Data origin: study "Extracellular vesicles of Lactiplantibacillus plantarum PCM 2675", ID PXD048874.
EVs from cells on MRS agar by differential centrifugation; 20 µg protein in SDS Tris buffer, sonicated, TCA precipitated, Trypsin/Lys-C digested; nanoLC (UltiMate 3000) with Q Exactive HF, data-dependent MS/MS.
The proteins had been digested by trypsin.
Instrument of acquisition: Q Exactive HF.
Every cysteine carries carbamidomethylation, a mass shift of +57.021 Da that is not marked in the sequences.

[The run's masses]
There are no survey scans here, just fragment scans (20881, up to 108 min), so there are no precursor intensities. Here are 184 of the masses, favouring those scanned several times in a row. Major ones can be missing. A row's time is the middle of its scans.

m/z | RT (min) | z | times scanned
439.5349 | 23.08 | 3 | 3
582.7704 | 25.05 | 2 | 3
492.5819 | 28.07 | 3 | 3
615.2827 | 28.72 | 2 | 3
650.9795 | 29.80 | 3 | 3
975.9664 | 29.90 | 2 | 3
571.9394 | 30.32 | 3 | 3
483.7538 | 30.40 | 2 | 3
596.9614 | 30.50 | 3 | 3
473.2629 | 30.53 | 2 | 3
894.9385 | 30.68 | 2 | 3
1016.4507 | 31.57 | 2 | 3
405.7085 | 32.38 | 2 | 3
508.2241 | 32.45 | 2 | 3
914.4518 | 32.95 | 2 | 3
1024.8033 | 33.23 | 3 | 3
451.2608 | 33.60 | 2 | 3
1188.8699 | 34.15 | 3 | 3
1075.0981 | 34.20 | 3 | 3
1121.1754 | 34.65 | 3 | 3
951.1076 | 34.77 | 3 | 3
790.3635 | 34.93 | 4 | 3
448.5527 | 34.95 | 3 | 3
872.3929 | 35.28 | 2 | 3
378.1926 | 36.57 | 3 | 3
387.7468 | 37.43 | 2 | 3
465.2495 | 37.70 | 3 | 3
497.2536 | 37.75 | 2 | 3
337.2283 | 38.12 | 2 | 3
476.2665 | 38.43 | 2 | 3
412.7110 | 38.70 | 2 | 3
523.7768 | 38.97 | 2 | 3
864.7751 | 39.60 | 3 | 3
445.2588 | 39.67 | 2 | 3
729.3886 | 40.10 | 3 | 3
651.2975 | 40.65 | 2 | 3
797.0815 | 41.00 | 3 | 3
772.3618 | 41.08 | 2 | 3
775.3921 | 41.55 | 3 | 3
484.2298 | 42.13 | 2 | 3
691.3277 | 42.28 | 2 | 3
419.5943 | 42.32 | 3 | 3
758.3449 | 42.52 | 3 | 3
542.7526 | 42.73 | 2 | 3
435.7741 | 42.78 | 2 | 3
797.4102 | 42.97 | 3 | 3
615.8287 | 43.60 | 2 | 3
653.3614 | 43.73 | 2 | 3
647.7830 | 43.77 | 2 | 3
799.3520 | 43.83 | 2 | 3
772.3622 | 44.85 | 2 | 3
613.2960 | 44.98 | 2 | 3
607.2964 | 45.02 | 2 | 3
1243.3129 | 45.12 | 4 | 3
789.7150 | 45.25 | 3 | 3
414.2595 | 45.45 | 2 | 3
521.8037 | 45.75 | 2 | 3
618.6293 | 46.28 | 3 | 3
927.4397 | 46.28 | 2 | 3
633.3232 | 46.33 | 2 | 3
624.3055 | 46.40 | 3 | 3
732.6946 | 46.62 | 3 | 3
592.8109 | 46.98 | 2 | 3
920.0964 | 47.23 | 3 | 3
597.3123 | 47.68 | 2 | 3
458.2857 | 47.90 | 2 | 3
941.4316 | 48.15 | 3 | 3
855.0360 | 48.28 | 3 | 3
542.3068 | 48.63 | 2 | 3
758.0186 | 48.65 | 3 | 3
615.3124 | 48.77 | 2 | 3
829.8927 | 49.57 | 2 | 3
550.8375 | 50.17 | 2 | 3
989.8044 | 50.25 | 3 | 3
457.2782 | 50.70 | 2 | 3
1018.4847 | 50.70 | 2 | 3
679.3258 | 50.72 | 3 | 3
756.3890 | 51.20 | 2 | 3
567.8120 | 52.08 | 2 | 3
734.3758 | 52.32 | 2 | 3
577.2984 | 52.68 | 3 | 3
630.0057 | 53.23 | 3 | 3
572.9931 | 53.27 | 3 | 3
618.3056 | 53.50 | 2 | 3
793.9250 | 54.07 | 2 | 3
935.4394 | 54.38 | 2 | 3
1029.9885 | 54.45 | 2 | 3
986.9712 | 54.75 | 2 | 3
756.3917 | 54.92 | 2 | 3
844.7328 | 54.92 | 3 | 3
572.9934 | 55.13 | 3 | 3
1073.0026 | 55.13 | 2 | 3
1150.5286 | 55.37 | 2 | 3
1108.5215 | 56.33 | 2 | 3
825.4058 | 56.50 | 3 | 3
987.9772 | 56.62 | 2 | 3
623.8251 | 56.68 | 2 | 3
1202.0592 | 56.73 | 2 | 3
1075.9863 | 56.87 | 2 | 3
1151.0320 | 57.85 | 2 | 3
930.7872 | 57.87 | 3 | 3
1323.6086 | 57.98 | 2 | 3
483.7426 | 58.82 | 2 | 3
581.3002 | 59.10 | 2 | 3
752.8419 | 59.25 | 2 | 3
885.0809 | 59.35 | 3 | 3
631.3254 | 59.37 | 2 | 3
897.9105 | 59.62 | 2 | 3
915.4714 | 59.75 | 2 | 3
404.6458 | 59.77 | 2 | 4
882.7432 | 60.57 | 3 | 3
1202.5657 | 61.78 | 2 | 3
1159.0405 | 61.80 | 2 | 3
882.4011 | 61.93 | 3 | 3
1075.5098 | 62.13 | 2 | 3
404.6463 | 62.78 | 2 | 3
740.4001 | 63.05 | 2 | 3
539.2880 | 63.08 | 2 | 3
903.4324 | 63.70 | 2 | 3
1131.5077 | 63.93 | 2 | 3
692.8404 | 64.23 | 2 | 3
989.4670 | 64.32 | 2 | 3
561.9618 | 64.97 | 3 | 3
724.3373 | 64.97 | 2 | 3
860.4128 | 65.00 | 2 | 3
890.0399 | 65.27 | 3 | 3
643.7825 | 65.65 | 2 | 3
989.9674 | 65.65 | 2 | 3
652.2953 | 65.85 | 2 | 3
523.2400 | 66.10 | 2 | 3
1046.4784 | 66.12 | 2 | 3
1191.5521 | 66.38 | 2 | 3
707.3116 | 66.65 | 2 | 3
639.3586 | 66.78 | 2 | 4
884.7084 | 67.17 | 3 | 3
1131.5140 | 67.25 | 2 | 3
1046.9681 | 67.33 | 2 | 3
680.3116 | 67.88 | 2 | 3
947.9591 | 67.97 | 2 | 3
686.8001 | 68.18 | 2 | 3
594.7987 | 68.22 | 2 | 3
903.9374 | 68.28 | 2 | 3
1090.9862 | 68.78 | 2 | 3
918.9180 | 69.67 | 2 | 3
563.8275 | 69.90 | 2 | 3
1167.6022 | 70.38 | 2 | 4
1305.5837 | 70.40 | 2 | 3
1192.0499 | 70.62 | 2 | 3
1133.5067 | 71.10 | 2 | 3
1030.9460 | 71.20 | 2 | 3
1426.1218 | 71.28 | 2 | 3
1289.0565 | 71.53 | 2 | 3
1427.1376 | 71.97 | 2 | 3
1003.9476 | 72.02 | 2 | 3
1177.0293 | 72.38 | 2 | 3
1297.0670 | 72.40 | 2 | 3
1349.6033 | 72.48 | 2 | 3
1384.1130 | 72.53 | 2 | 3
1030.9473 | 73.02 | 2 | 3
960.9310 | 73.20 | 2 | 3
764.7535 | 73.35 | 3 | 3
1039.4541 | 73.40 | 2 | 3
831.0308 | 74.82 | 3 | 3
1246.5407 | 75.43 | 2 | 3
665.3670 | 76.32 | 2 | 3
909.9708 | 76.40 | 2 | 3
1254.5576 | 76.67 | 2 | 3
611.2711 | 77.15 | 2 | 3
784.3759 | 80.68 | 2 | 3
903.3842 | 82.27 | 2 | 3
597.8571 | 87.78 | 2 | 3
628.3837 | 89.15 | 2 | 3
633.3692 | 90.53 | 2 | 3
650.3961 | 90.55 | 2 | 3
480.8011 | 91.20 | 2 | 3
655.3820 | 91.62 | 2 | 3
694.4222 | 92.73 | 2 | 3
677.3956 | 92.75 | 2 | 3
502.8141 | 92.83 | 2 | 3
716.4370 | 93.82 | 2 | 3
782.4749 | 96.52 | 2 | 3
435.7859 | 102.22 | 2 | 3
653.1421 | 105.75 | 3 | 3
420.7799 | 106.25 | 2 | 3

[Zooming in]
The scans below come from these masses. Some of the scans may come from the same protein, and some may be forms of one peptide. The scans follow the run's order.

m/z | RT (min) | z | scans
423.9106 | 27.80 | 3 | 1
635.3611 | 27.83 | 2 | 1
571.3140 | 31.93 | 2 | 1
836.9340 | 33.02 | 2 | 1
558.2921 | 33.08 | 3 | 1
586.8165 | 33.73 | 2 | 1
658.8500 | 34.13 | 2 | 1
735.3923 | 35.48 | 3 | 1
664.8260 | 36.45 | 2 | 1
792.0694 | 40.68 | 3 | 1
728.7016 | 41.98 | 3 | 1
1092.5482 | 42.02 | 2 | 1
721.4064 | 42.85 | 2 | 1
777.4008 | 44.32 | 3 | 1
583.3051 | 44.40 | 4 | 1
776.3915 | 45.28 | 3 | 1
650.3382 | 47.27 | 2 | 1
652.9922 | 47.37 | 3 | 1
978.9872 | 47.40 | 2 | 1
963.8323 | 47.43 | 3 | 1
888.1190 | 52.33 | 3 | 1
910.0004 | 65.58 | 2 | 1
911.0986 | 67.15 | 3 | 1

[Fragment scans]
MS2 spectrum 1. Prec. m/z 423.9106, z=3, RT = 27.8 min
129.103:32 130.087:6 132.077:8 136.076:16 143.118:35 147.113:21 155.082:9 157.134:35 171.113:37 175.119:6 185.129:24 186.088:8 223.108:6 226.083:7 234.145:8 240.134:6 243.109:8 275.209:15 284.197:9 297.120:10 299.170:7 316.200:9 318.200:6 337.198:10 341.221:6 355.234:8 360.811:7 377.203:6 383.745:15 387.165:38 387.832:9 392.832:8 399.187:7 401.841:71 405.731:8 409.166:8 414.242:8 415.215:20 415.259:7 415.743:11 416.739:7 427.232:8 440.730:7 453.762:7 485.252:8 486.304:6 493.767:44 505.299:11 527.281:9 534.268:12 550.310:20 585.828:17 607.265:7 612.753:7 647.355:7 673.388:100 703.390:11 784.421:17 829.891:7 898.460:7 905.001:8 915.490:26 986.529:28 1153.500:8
Ranking:
1. VAIANQPATEKK, probability 0.99
Assigned peaks:
147.113	y1
275.209	y2
505.299	y4
673.388	y6
337.198	y6^2
915.490	y8
986.529	y9
493.767	y9^2
550.310	y10^2
585.828	y11^2
171.113	b2
284.197	b3
355.234	b4
129.103	y1-H2O
130.087	y1-NH3
784.421	y7-NH3
898.460	y8-NH3
485.252	y9-NH3^2
143.118	a2
157.134	internal AI-CO
185.129	internal AI
186.088	internal AN
243.109	internal NQ
299.170	internal IAN
399.187	internal PATE
427.232	internal IANQ
527.281	internal PATEK

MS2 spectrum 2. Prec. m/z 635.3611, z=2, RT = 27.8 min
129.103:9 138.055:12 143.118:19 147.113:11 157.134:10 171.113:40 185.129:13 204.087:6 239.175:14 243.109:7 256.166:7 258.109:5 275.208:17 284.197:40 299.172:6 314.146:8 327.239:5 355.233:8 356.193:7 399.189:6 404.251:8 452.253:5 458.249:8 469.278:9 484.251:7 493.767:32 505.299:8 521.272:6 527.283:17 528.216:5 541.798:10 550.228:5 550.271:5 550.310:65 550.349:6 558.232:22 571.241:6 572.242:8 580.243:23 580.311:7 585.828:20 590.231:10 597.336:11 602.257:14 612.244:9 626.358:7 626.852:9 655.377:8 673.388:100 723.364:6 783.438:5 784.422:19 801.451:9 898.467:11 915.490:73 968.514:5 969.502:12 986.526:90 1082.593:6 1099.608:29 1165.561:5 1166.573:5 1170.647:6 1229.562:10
The same neutral mass as scan 1, at another charge and at about the same time. Shared peaks include that scan's y2, y4, y6, y8, y9, y9^2, y10^2 and y11^2.
Ranking:
1. VAIANQPATEKK, probability 0.99
Assigned peaks:
147.113	y1
275.208	y2
404.251	y3
505.299	y4
673.388	y6
801.451	y7
915.490	y8
458.249	y8^2
986.526	y9
493.767	y9^2
1099.608	y10
550.310	y10^2
1170.647	y11
585.828	y11^2
171.113	b2
284.197	b3
355.233	b4
469.278	b5
597.336	b6
129.103	y1-H2O
655.377	y6-H2O
783.438	y7-H2O
784.422	y7-NH3
898.467	y8-NH3
968.514	y9-H2O
969.502	y9-NH3
1082.593	y10-NH3
541.798	y10-NH3^2
452.253	b5-NH3
580.311	b6-NH3
143.118	a2
327.239	a4
626.358	p-H2O^2
626.852	p-NH3^2
157.134	internal AI-CO
185.129	internal AI
243.109	internal NQ
256.166	internal AIA
299.172	internal IAN
314.146	internal ANQ
399.189	internal PATE
527.283	internal PATEK

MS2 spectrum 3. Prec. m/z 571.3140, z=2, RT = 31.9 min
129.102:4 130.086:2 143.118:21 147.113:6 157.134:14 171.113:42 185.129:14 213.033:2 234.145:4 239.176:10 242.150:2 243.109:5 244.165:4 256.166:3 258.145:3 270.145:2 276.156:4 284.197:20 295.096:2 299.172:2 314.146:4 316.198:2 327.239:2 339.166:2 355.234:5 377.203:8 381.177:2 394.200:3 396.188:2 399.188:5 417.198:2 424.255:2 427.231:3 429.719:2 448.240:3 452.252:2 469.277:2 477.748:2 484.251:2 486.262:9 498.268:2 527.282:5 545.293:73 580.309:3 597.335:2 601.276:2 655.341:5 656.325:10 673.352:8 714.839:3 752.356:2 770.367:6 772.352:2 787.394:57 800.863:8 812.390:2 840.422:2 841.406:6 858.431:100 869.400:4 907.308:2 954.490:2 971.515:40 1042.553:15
Relative to scan 2, the neutral mass is about 128.09 Da lighter. Recurring here: scan 2's b2, b3, b4, b5, b6 and y1. Shifted by that mass: that scan's y3 to 276.156 (y2 here), y4 to 377.203 (y3 here), y6 to 545.293 (y5 here), y7 to 673.352 (y6 here), y8 to 787.394 (y7 here).
Ranking:
1. VAIANQPATEK, probability 0.99
Assigned peaks:
147.113	y1
276.156	y2
377.203	y3
448.240	y4
545.293	y5
673.352	y6
787.394	y7
394.200	y7^2
858.431	y8
429.719	y8^2
971.515	y9
486.262	y9^2
1042.553	y10
171.113	b2
284.197	b3
355.234	b4
469.277	b5
597.335	b6
129.102	y1-H2O
130.086	y1-NH3
258.145	y2-H2O
527.282	y5-H2O
655.341	y6-H2O
656.325	y6-NH3
770.367	y7-NH3
840.422	y8-H2O
841.406	y8-NH3
954.490	y9-NH3
477.748	y9-NH3^2
452.252	b5-NH3
580.309	b6-NH3
143.118	a2
327.239	a4
157.134	internal AI-CO
185.129	internal AI
243.109	internal NQ
256.166	internal AIA
270.145	internal PAT
299.172	internal IAN
314.146	internal ANQ
399.188	internal PATE
427.231	internal IANQ

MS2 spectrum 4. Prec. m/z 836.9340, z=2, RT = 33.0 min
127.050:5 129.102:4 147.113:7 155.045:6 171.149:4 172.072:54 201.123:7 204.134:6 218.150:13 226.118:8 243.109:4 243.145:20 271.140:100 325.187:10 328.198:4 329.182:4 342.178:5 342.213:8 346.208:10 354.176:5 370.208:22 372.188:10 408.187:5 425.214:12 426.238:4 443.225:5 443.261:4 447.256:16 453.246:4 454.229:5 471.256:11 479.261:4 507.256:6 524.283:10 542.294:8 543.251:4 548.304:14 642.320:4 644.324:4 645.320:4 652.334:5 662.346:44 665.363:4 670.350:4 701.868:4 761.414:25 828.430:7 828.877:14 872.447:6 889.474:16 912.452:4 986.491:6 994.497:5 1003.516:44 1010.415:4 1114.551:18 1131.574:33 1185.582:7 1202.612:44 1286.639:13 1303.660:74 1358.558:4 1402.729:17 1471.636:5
Ranking:
1. GNVVTAQNQVNTTQAK, probability 0.99
Assigned peaks:
147.113	y1
218.150	y2
346.208	y3
447.256	y4
548.304	y5
662.346	y6
761.414	y7
889.474	y8
1003.516	y9
1131.574	y10
1202.612	y11
1303.660	y12
652.334	y12^2
1402.729	y13
701.868	y13^2
172.072	b2
271.140	b3
370.208	b4
471.256	b5
542.294	b6
670.350	b7
912.452	b9
129.102	y1-H2O
201.123	y2-NH3
328.198	y3-H2O
329.182	y3-NH3
645.320	y6-NH3
872.447	y8-NH3
986.491	y9-NH3
1114.551	y10-NH3
1185.582	y11-NH3
1286.639	y12-NH3
155.045	b2-NH3
453.246	b5-H2O
454.229	b5-NH3
524.283	b6-H2O
994.497	b10-NH3
243.145	a3
342.213	a4
443.261	a5
243.109	internal QN
342.178	internal NQV
443.225	internal QVNT

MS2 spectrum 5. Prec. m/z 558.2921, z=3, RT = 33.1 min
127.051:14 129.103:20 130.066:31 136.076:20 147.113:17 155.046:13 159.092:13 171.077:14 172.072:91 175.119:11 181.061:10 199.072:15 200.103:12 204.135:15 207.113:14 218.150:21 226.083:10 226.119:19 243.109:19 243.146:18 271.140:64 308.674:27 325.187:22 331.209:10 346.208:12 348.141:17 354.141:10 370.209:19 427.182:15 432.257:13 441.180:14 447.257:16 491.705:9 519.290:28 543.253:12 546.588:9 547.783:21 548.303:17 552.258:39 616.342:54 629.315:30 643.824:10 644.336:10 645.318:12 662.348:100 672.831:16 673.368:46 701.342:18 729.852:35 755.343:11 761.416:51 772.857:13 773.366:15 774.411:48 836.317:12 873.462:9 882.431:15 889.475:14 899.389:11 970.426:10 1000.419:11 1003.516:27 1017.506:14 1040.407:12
The same neutral mass as scan 4, at another charge and at about the same time. Recurring here: scan 4's y2, y3, y4, y5, y6, y7, y8 and y9.
Ranking:
1. GNVVTAQNQVNTTQAK, probability 0.99
Assigned peaks:
147.113	y1
218.150	y2
346.208	y3
447.257	y4
548.303	y5
662.348	y6
761.416	y7
889.475	y8
1003.516	y9
172.072	b2
271.140	b3
370.209	b4
129.103	y1-H2O
644.336	y6-H2O
645.318	y6-NH3
643.824	y12-NH3^2
155.046	b2-NH3
243.146	a3

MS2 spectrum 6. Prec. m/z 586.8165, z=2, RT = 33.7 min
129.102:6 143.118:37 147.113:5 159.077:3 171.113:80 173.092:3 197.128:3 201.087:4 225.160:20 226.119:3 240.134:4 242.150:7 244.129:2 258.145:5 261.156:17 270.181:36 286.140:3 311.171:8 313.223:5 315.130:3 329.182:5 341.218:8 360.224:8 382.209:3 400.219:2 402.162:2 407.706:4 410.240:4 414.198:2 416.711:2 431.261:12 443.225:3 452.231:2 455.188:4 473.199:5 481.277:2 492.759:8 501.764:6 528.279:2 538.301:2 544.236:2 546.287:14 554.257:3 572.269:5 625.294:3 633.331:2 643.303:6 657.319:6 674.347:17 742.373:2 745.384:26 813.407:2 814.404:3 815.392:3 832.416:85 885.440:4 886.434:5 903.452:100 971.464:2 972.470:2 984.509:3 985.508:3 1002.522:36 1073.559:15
Ranking:
1. VAVASAQDAVNK, probability 0.99
Assigned peaks:
147.113	y1
261.156	y2
360.224	y3
431.261	y4
546.287	y5
674.347	y6
745.384	y7
832.416	y8
416.711	y8^2
903.452	y9
452.231	y9^2
1002.522	y10
501.764	y10^2
1073.559	y11
171.113	b2
270.181	b3
341.218	b4
742.373	b8
813.407	b9
129.102	y1-H2O
244.129	y2-NH3
528.279	y5-H2O
657.319	y6-NH3
814.404	y8-H2O
815.392	y8-NH3
407.706	y8-H2O^2
885.440	y9-H2O
886.434	y9-NH3
443.225	y9-H2O^2
984.509	y10-H2O
492.759	y10-H2O^2
410.240	b5-H2O
481.277	b6-H2O
143.118	a2
313.223	a4
159.077	internal AS
240.134	internal VAS-H2O
242.150	internal AVA
258.145	internal VAS
286.140	internal DAV
315.130	internal AQD
329.182	internal AVAS
402.162	internal SAQD
414.198	internal QDAV
985.508	y10-H2O+i

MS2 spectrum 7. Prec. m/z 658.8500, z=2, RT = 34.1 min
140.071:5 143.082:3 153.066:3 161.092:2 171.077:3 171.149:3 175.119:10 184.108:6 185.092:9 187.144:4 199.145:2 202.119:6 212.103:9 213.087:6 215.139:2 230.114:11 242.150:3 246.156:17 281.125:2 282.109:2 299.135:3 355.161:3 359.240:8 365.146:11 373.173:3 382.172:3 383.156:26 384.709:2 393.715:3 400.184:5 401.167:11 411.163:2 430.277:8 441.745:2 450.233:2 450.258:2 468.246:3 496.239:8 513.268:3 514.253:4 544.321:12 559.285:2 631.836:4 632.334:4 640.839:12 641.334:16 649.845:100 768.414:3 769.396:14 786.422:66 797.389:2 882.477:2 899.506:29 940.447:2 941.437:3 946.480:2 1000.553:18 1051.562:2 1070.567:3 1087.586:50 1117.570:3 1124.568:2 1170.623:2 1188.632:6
Ranking:
1. QTSTLQNNAIAR, probability 0.99
Assigned peaks:
175.119	y1
246.156	y2
359.240	y3
430.277	y4
544.321	y5
786.422	y7
393.715	y7^2
899.506	y8
450.258	y8^2
1000.553	y9
1087.586	y10
1188.632	y11
230.114	b2
769.396	y7-NH3
882.477	y8-NH3
441.745	y8-NH3^2
1070.567	y10-NH3
1170.623	y11-H2O
212.103	b2-H2O
213.087	b2-NH3
299.135	b3-H2O
400.184	b4-H2O
401.167	b4-NH3
513.268	b5-H2O
514.253	b5-NH3
940.447	b9-H2O
941.437	b9-NH3
1124.568	b11-H2O
202.119	a2
649.845	p-H2O^2
187.144	internal TL-CO
215.139	internal TL
242.150	internal LQ

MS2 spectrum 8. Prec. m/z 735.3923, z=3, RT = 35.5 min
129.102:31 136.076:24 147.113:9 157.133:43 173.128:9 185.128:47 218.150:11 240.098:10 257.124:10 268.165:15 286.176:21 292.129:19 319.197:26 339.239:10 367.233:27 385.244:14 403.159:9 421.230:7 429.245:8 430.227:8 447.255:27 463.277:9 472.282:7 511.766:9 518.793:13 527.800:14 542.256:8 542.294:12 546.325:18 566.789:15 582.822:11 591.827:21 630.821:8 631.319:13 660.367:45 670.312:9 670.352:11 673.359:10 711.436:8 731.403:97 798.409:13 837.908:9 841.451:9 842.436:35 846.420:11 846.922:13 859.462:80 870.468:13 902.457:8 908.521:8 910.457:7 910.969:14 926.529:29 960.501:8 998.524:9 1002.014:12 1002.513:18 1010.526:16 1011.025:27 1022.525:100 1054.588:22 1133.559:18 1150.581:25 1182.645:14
Ranking:
1. LATVKPTSQQQYQANVQTAK, probability 0.99
Assigned peaks:
147.113	y1
218.150	y2
319.197	y3
447.255	y4
546.325	y5
660.367	y6
731.403	y7
859.462	y8
1022.525	y9
511.766	y9^2
1150.581	y10
846.420	y15^2
1010.526	y18^2
185.128	b2
286.176	b3
385.244	b4
711.436	b7
926.529	b9
1054.588	b10
527.800	b10^2
1182.645	b11
591.827	b11^2
673.359	b12^2
129.102	y1-H2O
429.245	y4-H2O
841.451	y8-H2O
842.436	y8-NH3
421.230	y8-H2O^2
1133.559	y10-NH3
566.789	y10-H2O^2
630.821	y11-H2O^2
837.908	y15-NH3^2
1002.014	y18-NH3^2
268.165	b3-H2O
367.233	b4-H2O
908.521	b9-H2O
518.793	b10-H2O^2
582.822	b11-H2O^2
157.133	a2
257.124	internal QQ
292.129	internal QY
542.256	internal PTSQQ
670.312	internal PTSQQQ
136.076	imm Y
846.922	y15^2+i
1002.513	y18-NH3^2+i
1011.025	y18^2+i

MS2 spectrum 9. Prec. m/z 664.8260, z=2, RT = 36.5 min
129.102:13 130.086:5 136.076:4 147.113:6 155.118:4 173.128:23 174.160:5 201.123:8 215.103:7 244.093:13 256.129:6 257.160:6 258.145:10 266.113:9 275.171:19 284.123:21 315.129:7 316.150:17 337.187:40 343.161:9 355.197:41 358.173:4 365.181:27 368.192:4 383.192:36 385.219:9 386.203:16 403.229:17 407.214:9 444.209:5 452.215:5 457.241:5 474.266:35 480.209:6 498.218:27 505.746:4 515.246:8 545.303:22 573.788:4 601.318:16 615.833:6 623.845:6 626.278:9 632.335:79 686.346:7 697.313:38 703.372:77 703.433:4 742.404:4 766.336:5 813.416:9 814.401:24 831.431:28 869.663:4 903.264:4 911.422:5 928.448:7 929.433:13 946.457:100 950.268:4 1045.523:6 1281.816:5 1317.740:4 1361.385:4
Ranking:
1. (-17.03)-QATVDQASAAQQK, probability 0.99
Assigned peaks:
147.113	y1
275.171	y2
403.229	y3
474.266	y4
545.303	y5
632.335	y6
703.372	y7
831.431	y8
946.457	y9
1045.523	y10
573.788	y11^2
284.123	b3
383.192	b4
498.218	b5
626.278	b6
697.313	b7
129.102	y1-H2O
130.086	y1-NH3
257.160	y2-H2O
258.145	y2-NH3
385.219	y3-H2O
386.203	y3-NH3
457.241	y4-NH3
686.346	y7-NH3
813.416	y8-H2O
814.401	y8-NH3
407.214	y8-H2O^2
928.448	y9-H2O
929.433	y9-NH3
266.113	b3-H2O
365.181	b4-H2O
480.209	b5-H2O
766.336	b8-H2O
256.129	a3
355.197	a4
173.128	internal TV-CO
201.123	internal TV
215.103	internal VD
244.093	internal DQ
315.129	internal DQA
316.150	internal TVD
343.161	internal VDQ
358.173	internal QASA
444.209	internal TVDQ

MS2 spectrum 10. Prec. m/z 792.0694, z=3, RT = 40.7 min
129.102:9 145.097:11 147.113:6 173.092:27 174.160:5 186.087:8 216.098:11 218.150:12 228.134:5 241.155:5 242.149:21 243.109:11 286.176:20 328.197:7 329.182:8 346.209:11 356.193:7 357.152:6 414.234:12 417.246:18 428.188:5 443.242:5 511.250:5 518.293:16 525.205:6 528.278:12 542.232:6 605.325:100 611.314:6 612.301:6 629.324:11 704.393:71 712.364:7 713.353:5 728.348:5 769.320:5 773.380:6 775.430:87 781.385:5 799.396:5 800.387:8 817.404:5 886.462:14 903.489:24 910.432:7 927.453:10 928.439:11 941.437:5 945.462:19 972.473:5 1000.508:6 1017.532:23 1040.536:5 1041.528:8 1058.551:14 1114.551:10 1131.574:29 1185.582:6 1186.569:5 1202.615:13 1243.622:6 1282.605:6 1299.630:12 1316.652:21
Ranking:
1. TAIQNTTSQINANNQAVSTAQAK, probability 0.99
Assigned peaks:
147.113	y1
218.150	y2
346.209	y3
417.246	y4
518.293	y5
605.325	y6
704.393	y7
775.430	y8
903.489	y9
1017.532	y10
1131.574	y11
1202.615	y12
1316.652	y13
173.092	b2
286.176	b3
414.234	b4
528.278	b5
629.324	b6
817.404	b8
945.462	b9
1058.551	b10
1243.622	b12
129.102	y1-H2O
328.197	y3-H2O
329.182	y3-NH3
886.462	y9-NH3
443.242	y9-H2O^2
1000.508	y10-NH3
1114.551	y11-NH3
1185.582	y12-NH3
1299.630	y13-NH3
972.473	y19-NH3^2
511.250	b5-NH3
611.314	b6-H2O
612.301	b6-NH3
712.364	b7-H2O
713.353	b7-NH3
799.396	b8-H2O
927.453	b9-H2O
928.439	b9-NH3
1040.536	b10-H2O
1041.528	b10-NH3
145.097	a2
186.087	internal NA
216.098	internal NT
228.134	internal IN
242.149	internal IQ
243.109	internal QN
356.193	internal IQN
357.152	internal NNQ
428.188	internal ANNQ

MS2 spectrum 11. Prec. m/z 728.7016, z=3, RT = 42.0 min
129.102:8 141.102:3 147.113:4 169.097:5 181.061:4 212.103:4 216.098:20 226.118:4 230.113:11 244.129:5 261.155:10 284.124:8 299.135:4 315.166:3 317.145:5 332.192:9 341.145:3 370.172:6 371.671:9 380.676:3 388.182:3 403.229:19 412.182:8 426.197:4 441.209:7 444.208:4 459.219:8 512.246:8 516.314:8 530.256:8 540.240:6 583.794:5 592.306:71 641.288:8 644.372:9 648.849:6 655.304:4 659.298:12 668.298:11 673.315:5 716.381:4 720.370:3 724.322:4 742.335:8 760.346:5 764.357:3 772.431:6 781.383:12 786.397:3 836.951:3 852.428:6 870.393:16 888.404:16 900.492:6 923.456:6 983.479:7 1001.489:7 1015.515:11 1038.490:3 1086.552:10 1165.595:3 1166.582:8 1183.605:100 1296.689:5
Ranking:
1. SQTAAAETQIPADQQQIAANK, probability 0.99
Assigned peaks:
147.113	y1
261.155	y2
332.192	y3
403.229	y4
516.314	y5
644.372	y6
772.431	y7
900.492	y8
1015.515	y9
1086.552	y10
1183.605	y11
592.306	y11^2
1296.689	y12
648.849	y12^2
216.098	b2
317.145	b3
388.182	b4
459.219	b5
530.256	b6
659.298	b7
760.346	b8
888.404	b9
1001.489	b10
129.102	y1-H2O
244.129	y2-NH3
315.166	y3-NH3
1165.595	y11-H2O
1166.582	y11-NH3
583.794	y11-NH3^2
299.135	b3-H2O
370.172	b4-H2O
441.209	b5-H2O
512.246	b6-H2O
641.288	b7-H2O
742.335	b8-H2O
870.393	b9-H2O
983.479	b10-H2O
141.102	internal PA-CO
169.097	internal PA
212.103	internal QT-H2O
230.113	internal QT
284.124	internal PAD
412.182	internal PADQ
540.240	internal PADQQ
668.298	internal PADQQQ

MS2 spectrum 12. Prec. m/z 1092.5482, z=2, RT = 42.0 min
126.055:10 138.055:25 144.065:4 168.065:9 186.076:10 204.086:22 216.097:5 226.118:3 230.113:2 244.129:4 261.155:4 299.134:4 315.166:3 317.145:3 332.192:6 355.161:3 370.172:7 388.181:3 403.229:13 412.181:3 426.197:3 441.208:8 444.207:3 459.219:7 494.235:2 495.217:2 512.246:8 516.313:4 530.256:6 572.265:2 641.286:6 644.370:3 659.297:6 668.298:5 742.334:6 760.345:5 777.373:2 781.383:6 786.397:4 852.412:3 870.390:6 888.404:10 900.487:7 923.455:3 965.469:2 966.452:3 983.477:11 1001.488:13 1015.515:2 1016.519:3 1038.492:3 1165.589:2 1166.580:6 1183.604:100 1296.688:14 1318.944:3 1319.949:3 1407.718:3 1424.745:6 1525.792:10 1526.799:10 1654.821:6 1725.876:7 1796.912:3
The same neutral mass as scan 11, at another charge and at about the same time. The peaks in common include scan 11's y3, y4, y5, y6, y8, y9, y11 and y12.
Ranking:
1. SQTAAAETQIPADQQQIAANK, probability 0.99
Assigned peaks:
261.155	y2
332.192	y3
403.229	y4
516.313	y5
644.370	y6
900.487	y8
1015.515	y9
1183.604	y11
1296.688	y12
1424.745	y13
1525.792	y14
1654.821	y15
1725.876	y16
1796.912	y17
216.097	b2
317.145	b3
388.181	b4
459.219	b5
530.256	b6
659.297	b7
760.345	b8
888.404	b9
1001.488	b10
244.129	y2-NH3
315.166	y3-NH3
1165.589	y11-H2O
1166.580	y11-NH3
1407.718	y13-NH3
299.134	b3-H2O
370.172	b4-H2O
441.208	b5-H2O
512.246	b6-H2O
641.286	b7-H2O
742.334	b8-H2O
870.390	b9-H2O
983.477	b10-H2O
230.113	internal QT
412.181	internal PADQ
668.298	internal PADQQQ
1526.799	y14+i

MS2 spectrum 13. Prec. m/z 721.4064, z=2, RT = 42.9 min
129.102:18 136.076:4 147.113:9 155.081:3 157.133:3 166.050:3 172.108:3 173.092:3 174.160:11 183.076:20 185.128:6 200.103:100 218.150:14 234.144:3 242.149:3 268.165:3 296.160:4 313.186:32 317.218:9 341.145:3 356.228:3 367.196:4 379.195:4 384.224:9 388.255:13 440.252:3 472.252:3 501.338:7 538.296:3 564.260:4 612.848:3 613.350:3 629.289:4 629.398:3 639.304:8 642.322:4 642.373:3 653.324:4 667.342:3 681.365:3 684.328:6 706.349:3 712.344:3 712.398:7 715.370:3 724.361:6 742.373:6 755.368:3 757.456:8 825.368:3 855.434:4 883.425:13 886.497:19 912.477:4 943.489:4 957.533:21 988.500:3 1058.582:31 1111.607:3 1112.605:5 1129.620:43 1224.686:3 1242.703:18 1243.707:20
Ranking:
1. AQIATAEQQIAVAK, probability 0.99
Assigned peaks:
147.113	y1
218.150	y2
317.218	y3
388.255	y4
501.338	y5
629.398	y6
757.456	y7
886.497	y8
957.533	y9
1058.582	y10
1129.620	y11
1242.703	y12
200.103	b2
313.186	b3
384.224	b4
129.102	y1-H2O
1111.607	y11-H2O
1224.686	y12-H2O
612.848	y12-H2O^2
183.076	b2-NH3
296.160	b3-NH3
367.196	b4-NH3
538.296	b6-H2O
667.342	b7-H2O
172.108	a2
356.228	a4
712.398	p-H2O^2
155.081	internal AT-H2O
157.133	internal IA-CO
173.092	internal AT
185.128	internal IA
242.149	internal QI
613.350	y12-H2O^2+i
1243.707	y12+i

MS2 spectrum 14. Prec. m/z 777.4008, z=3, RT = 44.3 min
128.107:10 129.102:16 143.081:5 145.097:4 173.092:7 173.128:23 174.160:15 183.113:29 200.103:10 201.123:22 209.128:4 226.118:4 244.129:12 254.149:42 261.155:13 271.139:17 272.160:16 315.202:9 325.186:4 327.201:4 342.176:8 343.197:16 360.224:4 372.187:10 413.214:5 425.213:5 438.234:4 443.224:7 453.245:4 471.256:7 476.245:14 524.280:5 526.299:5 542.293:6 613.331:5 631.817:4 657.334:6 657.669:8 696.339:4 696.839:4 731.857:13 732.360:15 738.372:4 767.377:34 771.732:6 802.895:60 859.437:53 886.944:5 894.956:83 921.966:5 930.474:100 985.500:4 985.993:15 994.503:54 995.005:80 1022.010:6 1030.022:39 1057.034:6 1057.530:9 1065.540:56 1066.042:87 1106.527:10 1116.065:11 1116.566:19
Ranking:
1. VTAAQAALAAAERPTTTTESQNK, probability 0.99
Assigned peaks:
261.155	y2
476.245	y4
1106.527	y10
631.817	y11^2
696.339	y12^2
731.857	y13^2
767.377	y14^2
802.895	y15^2
859.437	y16^2
894.956	y17^2
930.474	y18^2
994.503	y19^2
1030.022	y20^2
1065.540	y21^2
1116.065	y22^2
201.123	b2
272.160	b3
343.197	b4
471.256	b5
542.293	b6
613.331	b7
129.102	y1-H2O
244.129	y2-NH3
372.187	y3-NH3
921.966	y18-NH3^2
985.500	y19-H2O^2
985.993	y19-NH3^2
1057.034	y21-NH3^2
183.113	b2-H2O
254.149	b3-H2O
325.186	b4-H2O
453.245	b5-H2O
524.280	b6-H2O
173.128	a2
315.202	a4
771.732	p-NH3^3
143.081	internal AA
145.097	internal TA-CO
173.092	internal TA
200.103	internal AQ
271.139	internal AAQ
327.201	internal AALA
342.176	internal AAQA
696.839	y12^2+i
732.360	y13^2+i
995.005	y19^2+i
1057.530	y21-NH3^2+i
1066.042	y21^2+i
1116.566	y22^2+i

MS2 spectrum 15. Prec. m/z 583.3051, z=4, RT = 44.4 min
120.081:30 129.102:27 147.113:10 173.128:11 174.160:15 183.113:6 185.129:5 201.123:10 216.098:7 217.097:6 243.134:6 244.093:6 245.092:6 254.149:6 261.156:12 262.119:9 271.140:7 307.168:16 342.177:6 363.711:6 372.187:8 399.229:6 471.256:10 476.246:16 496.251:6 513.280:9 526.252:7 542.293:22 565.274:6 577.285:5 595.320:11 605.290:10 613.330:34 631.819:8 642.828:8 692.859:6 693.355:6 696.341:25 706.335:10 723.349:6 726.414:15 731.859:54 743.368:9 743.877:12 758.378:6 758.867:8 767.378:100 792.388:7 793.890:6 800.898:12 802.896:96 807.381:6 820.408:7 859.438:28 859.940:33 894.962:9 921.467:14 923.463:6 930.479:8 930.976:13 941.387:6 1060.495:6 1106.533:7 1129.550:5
The same neutral mass as scan 14, at another charge and at about the same time. Recurring here: that scan's y11^2, y12^2, y13^2, y14^2, y15^2, y16^2, y17^2 and y18^2.
Ranking:
1. VTAAQAALAAAERPTTTTESQNK, probability 0.99
Assigned peaks:
147.113	y1
261.156	y2
476.246	y4
605.290	y5
706.335	y6
807.381	y7
1106.533	y10
631.819	y11^2
696.341	y12^2
731.859	y13^2
767.378	y14^2
802.896	y15^2
859.438	y16^2
894.962	y17^2
930.479	y18^2
201.123	b2
471.256	b5
542.293	b6
613.330	b7
726.414	b8
129.102	y1-H2O
372.187	y3-NH3
723.349	y13-NH3^2
758.378	y14-H2O^2
758.867	y14-NH3^2
793.890	y15-H2O^2
921.467	y18-H2O^2
183.113	b2-H2O
254.149	b3-H2O
595.320	b7-H2O
173.128	a2
185.129	internal AL
216.098	internal SQ
271.140	internal AAQ
342.177	internal AAQA
859.940	y16^2+i
930.976	y18^2+i

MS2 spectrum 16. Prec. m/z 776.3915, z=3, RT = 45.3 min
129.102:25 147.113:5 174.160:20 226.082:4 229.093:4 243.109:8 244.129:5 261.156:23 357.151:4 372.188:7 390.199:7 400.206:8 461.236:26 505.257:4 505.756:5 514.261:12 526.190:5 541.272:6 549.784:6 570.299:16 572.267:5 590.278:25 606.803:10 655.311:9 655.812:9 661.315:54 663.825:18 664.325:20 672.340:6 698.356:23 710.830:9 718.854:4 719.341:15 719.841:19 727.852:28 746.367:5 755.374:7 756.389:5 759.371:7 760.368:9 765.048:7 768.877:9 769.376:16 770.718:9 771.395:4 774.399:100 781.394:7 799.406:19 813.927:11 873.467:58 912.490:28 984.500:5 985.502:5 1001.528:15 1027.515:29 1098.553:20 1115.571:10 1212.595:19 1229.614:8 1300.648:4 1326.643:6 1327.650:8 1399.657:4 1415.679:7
Ranking:
1. VDRAQQTLDANNQVLAEAENK, probability 0.99
Assigned peaks:
147.113	y1
261.156	y2
390.199	y3
461.236	y4
590.278	y5
661.315	y6
774.399	y7
873.467	y8
1001.528	y9
1115.571	y10
1229.614	y11
1300.648	y12
1415.679	y13
570.299	b5
698.356	b6
799.406	b7
400.206	b7^2
912.490	b8
1027.515	b9
514.261	b9^2
1098.553	b10
549.784	b10^2
1212.595	b11
606.803	b11^2
1326.643	b12
663.825	b12^2
727.852	b13^2
129.102	y1-H2O
244.129	y2-NH3
372.188	y3-H2O
572.267	y5-H2O
756.389	y7-H2O
984.500	y9-NH3
781.394	b7-H2O
505.257	b9-H2O^2
541.272	b10-NH3^2
655.311	b12-NH3^2
718.854	b13-H2O^2
719.341	b13-NH3^2
768.877	b14-NH3^2
770.718	p-NH3^3
229.093	internal NN
243.109	internal NQ
357.151	internal NNQ
655.812	b12-NH3^2+i
664.325	b12^2+i
719.841	b13-NH3^2+i
769.376	b14-NH3^2+i
985.502	y9-NH3+i
1327.650	b12+i

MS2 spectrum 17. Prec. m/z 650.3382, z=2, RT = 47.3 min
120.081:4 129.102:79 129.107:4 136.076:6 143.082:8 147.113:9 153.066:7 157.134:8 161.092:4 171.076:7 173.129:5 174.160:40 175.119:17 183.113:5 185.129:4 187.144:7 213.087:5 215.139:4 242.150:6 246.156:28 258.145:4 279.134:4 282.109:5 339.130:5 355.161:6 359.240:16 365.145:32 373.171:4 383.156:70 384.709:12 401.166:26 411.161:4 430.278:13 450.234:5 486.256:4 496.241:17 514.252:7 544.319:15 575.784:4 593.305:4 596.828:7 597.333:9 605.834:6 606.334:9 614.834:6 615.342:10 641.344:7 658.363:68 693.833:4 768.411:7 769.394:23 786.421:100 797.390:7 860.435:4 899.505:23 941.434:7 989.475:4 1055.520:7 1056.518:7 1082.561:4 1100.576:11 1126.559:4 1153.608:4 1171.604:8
Against scan 7, the neutral mass is about 17.02 Da lighter. Recurring here: scan 7's y1, y2, y3, y4, y5, y7 and y8. Shifted by that mass: scan 7's b2 to 213.087.
Ranking:
1. (-17.03)-QTSTLQNNAIAR, probability 0.99
Assigned peaks:
175.119	y1
246.156	y2
359.240	y3
430.278	y4
544.319	y5
658.363	y6
786.421	y7
899.505	y8
213.087	b2
401.166	b4
514.252	b5
941.434	b9
769.394	y7-NH3
1171.604	y11-NH3
282.109	b3-H2O
383.156	b4-H2O
496.241	b5-H2O
373.171	a4
486.256	a5
157.134	internal AI-CO
185.129	internal AI
187.144	internal TL-CO
215.139	internal TL
242.150	internal LQ

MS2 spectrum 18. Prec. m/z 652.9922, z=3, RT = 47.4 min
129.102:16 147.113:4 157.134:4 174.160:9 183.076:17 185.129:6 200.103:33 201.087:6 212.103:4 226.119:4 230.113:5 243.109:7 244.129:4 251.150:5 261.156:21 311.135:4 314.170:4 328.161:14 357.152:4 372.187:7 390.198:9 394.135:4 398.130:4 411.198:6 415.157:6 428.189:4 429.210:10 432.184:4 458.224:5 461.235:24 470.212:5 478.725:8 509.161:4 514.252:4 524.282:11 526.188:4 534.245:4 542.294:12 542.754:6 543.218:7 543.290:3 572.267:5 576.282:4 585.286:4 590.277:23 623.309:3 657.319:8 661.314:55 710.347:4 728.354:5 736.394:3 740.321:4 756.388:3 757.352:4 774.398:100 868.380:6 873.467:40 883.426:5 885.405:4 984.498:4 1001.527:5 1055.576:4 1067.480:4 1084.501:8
Compared with scan 16, the neutral mass is about 370.20 Da lighter. Shared peaks include scan 16's y2, y3, y4, y5, y6, y7, y8 and y9. Shifted by that mass: that scan's b5 to 200.103 (b2 here), b6 to 328.161 (b3 here), b7 to 429.210 (b4 here), b8 to 542.294 (b5 here), b9 to 657.319 (b6 here).
Ranking:
1. AQQTLDANNQVLAEAENK, probability 0.99
Assigned peaks:
147.113	y1
261.156	y2
390.198	y3
461.235	y4
590.277	y5
661.314	y6
774.398	y7
873.467	y8
1001.527	y9
200.103	b2
328.161	b3
429.210	b4
542.294	b5
657.319	b6
728.354	b7
1084.501	b10
129.102	y1-H2O
244.129	y2-NH3
372.187	y3-H2O
572.267	y5-H2O
756.388	y7-H2O
984.498	y9-NH3
183.076	b2-NH3
311.135	b3-NH3
411.198	b4-H2O
524.282	b5-H2O
710.347	b7-H2O
1067.480	b10-NH3
157.134	internal LA-CO
185.129	internal LA
201.087	internal AE
212.103	internal QT-H2O
230.113	internal QT
243.109	internal NQ
314.170	internal LAE
357.152	internal NNQ
415.157	internal DANN
428.189	internal ANNQ
458.224	internal QTLD

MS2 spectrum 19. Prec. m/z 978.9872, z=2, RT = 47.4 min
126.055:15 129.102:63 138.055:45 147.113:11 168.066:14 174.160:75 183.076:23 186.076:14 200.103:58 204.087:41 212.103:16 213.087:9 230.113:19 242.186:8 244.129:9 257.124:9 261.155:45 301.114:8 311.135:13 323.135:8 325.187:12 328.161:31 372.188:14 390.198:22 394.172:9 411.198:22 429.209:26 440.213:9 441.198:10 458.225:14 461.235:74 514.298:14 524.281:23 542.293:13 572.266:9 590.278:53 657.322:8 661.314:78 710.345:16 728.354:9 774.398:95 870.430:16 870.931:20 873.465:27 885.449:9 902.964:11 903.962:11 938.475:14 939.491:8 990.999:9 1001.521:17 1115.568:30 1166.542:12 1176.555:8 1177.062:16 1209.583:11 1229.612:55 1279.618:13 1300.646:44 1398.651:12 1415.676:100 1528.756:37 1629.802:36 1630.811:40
The same neutral mass as scan 18, at another charge and at about the same time. Shared peaks include scan 18's y2, y3, y4, y5, y6, y7, y8 and y9.
Ranking:
1. AQQTLDANNQVLAEAENK, probability 0.99
Assigned peaks:
147.113	y1
261.155	y2
390.198	y3
461.235	y4
590.278	y5
661.314	y6
774.398	y7
873.465	y8
1001.521	y9
1115.568	y10
1229.612	y11
1300.646	y12
1415.676	y13
1528.756	y14
1629.802	y15
200.103	b2
328.161	b3
429.209	b4
542.293	b5
657.322	b6
728.354	b7
129.102	y1-H2O
244.129	y2-NH3
372.188	y3-H2O
572.266	y5-H2O
1398.651	y13-NH3
870.430	y16-H2O^2
870.931	y16-NH3^2
183.076	b2-NH3
311.135	b3-NH3
411.198	b4-H2O
524.281	b5-H2O
710.345	b7-H2O
1166.542	b11-NH3
1279.618	b12-NH3
514.298	a5
212.103	internal QT-H2O
230.113	internal QT
257.124	internal QQ
301.114	internal DAN
458.225	internal QTLD
1630.811	y15+i

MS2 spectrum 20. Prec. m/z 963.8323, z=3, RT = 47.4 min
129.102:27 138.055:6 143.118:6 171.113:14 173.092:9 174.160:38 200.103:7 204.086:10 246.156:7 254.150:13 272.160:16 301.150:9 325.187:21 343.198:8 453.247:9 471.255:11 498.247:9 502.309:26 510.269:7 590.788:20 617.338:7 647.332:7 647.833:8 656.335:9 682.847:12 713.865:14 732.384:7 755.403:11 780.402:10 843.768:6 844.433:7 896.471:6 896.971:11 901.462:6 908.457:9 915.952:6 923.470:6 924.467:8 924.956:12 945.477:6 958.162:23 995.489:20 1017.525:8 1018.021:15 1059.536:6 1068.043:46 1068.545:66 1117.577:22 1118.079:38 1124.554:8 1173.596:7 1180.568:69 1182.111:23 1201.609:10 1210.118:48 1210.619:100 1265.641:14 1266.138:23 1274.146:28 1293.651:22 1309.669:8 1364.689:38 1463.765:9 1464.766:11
Ranking:
1. VATAQGQVTNQSQLVAIGQSQYDAGKAR, probability 0.99
Assigned peaks:
246.156	y2
502.309	y5
617.338	y6
780.402	y7
908.457	y8
995.489	y9
498.247	y9^2
1180.568	y11
590.788	y11^2
1293.651	y12
647.332	y12^2
1364.689	y13
682.847	y13^2
1463.765	y14
732.384	y14^2
896.471	y17^2
1017.525	y19^2
1068.043	y20^2
1117.577	y21^2
1210.118	y23^2
1274.146	y24^2
1309.669	y25^2
171.113	b2
272.160	b3
343.198	b4
471.255	b5
656.335	b7
755.403	b8
844.433	y16-NH3^2
1059.536	y20-NH3^2
1201.609	y23-NH3^2
1265.641	y24-NH3^2
254.150	b3-H2O
325.187	b4-H2O
453.247	b5-H2O
510.269	b6-H2O
143.118	a2
958.162	p-NH3^3
173.092	internal AT
200.103	internal AQ
301.150	internal TAQ
647.833	y12^2+i
896.971	y17^2+i
1018.021	y19^2+i
1068.545	y20^2+i
1118.079	y21^2+i
1210.619	y23^2+i
1266.138	y24-NH3^2+i
1464.766	y14+i

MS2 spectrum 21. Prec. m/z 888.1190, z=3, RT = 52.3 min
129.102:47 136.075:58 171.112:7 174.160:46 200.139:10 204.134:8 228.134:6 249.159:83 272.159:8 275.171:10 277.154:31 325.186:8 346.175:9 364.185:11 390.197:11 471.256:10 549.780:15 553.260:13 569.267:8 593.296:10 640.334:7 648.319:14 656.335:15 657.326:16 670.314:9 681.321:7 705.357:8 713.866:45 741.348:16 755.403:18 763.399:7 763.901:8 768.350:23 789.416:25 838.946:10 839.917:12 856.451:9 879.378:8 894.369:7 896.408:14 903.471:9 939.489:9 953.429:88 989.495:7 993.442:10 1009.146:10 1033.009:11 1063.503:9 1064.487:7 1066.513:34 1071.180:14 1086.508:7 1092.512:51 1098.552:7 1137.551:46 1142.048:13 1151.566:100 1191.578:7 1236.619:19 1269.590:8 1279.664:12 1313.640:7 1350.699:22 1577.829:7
Compared with scan 20, this peptide measures about 227.14 Da lighter. Recurring here: that scan's b2, b3, b5, b7 and b8. Shifted by that mass: scan 20's y5 to 275.171 (y3 here), y6 to 390.197 (y4 here), y7 to 553.260 (y5 here), y8 to 681.321 (y6 here), y9 to 768.350 (y7 here).
Ranking:
1. VATAQGQVTNQSQLVAIGQSQYDAGK, probability 0.99
Assigned peaks:
204.134	y2
275.171	y3
390.197	y4
553.260	y5
681.321	y6
768.350	y7
896.408	y8
953.429	y9
1066.513	y10
1137.551	y11
1236.619	y12
171.112	b2
272.159	b3
471.256	b5
656.335	b7
755.403	b8
856.451	b9
1098.552	b11
1313.640	b13
129.102	y1-H2O
879.378	y8-NH3
1151.566	y22-H2O^2
325.186	b4-H2O
200.139	internal QV-CO
228.134	internal QV
136.075	imm Y
Looks chimeric with: YLSYSGAQHYVAM(+15.99)SGDEVGAVAKPDVVATSGSYR, charge 4, m/z 888.67; its peaks: b2 277.154, b3 364.185, y5 569.267, y6 670.314, y7 741.348, y9 939.489, b11 1269.590, y12 1279.664, y13 1350.699, y16 1577.829

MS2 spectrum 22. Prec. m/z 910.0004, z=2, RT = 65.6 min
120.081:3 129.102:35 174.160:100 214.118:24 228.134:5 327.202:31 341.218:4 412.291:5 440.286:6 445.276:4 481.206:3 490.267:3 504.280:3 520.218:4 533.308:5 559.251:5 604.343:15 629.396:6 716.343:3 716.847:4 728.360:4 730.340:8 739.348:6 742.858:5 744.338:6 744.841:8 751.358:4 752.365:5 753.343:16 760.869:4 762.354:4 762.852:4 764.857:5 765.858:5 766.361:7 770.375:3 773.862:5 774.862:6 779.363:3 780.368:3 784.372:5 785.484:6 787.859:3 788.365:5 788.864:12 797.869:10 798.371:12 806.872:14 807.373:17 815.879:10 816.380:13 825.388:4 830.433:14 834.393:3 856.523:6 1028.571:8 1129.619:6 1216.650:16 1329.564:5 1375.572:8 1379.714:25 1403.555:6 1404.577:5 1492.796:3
Ranking:
1. VNLIYSTGDAGVAINLAK, probability 0.99
Assigned peaks:
445.276	y4
629.396	y6
785.484	y8
856.523	y9
1028.571	y11
1129.619	y12
1216.650	y13
1379.714	y14
1492.796	y15
214.118	b2
327.202	b3
440.286	b4
129.102	y1-H2O
830.433	b8-H2O
412.291	a4
228.134	internal AGV
341.218	internal NLI
504.280	internal NLIY

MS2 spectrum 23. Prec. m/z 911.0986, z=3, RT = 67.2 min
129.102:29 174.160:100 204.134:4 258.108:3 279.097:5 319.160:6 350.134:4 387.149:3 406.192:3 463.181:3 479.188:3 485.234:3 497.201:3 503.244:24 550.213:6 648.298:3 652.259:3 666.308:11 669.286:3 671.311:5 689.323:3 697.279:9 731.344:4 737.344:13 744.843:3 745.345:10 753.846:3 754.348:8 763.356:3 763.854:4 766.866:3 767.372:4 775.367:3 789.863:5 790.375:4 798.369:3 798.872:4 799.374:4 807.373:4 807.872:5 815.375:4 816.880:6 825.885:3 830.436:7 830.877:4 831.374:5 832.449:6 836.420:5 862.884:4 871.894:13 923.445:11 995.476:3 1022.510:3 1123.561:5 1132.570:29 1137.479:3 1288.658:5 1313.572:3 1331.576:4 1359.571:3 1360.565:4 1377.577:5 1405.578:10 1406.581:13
Ranking:
1. YDAAEFPQSQLTGAETVSVAYPSN(+0.98)GK, probability 0.98
Assigned peaks:
204.134	y2
319.160	y3
406.192	y4
503.244	y5
666.308	y6
737.344	y7
836.420	y8
923.445	y9
1022.510	y10
1123.561	y11
279.097	b2
350.134	b3
550.213	b5
697.279	b6
1137.479	b10
129.102	y1-H2O
485.234	y5-H2O
648.298	y6-H2O
669.286	a6
258.108	internal DAA
387.149	internal DAAE
463.181	internal YPSN(+0.98)

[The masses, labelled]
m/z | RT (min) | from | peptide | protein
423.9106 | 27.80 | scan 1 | VAIANQPATEKK | LPXTG cell wall anchor domain-containing protein (A0AAX1K866)
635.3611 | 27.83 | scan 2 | VAIANQPATEKK | LPXTG cell wall anchor domain-containing protein (A0AAX1K866)
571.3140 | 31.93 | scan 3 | VAIANQPATEK | LPXTG cell wall anchor domain-containing protein (A0AAX1K866)
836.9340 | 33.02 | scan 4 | GNVVTAQNQVNTTQAK | LPXTG cell wall anchor domain-containing protein (A0AAX1K866)
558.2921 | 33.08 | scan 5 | GNVVTAQNQVNTTQAK | LPXTG cell wall anchor domain-containing protein (A0AAX1K866)
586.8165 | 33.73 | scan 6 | VAVASAQDAVNK | LPXTG cell wall anchor domain-containing protein (A0AAX1K866)
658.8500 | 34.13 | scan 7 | QTSTLQNNAIAR | LPXTG cell wall anchor domain-containing protein (A0AAX1K866)
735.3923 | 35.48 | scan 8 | LATVKPTSQQQYQANVQTAK | LPXTG cell wall anchor domain-containing protein (A0AAX1K866)
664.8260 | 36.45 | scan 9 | (-17.03)-QATVDQASAAQQK | LPXTG cell wall anchor domain-containing protein (A0AAX1K866)
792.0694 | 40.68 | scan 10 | TAIQNTTSQINANNQAVSTAQAK | LPXTG cell wall anchor domain-containing protein (A0AAX1K866)
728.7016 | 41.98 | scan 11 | SQTAAAETQIPADQQQIAANK | LPXTG cell wall anchor domain-containing protein (A0AAX1K866)
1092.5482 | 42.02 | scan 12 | SQTAAAETQIPADQQQIAANK | LPXTG cell wall anchor domain-containing protein (A0AAX1K866)
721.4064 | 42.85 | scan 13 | AQIATAEQQIAVAK | a variant or close relative of LPXTG cell wall anchor domain-containing protein (A0AAX1K866)
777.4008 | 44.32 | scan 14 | VTAAQAALAAAERPTTTTESQNK | LPXTG cell wall anchor domain-containing protein (A0AAX1K866)
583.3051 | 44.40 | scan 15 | VTAAQAALAAAERPTTTTESQNK | LPXTG cell wall anchor domain-containing protein (A0AAX1K866)
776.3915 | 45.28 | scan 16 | VDRAQQTLDANNQVLAEAENK | LPXTG cell wall anchor domain-containing protein (A0AAX1K866)
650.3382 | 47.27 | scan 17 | (-17.03)-QTSTLQNNAIAR | LPXTG cell wall anchor domain-containing protein (A0AAX1K866)
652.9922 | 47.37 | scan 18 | AQQTLDANNQVLAEAENK | LPXTG cell wall anchor domain-containing protein (A0AAX1K866)
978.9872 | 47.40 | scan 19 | AQQTLDANNQVLAEAENK | LPXTG cell wall anchor domain-containing protein (A0AAX1K866)
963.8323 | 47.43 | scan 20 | VATAQGQVTNQSQLVAIGQSQYDAGKAR | LPXTG cell wall anchor domain-containing protein (A0AAX1K866)
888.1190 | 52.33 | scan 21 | VATAQGQVTNQSQLVAIGQSQYDAGK | LPXTG cell wall anchor domain-containing protein (A0AAX1K866)
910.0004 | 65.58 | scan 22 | VNLIYSTGDAGVAINLAK | LPXTG cell wall anchor domain-containing protein (A0AAX1K866)
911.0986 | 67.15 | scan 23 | YDAAEFPQSQLTGAETVSVAYPSN(+0.98)GK | LPXTG cell wall anchor domain-containing protein (A0AAX1K866)

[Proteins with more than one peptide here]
- Scans 1, 2, 3, 4, 5, 6, 7, 8, 9, 10, 11, 12, 13, 14, 15, 16, 17, 18, 19, 20, 21, 22 and 23: 17 peptides of LPXTG cell wall anchor domain-containing protein (JH395_11365, A0AAX1K866, Lactiplantibacillus plantarum) or of its close relatives.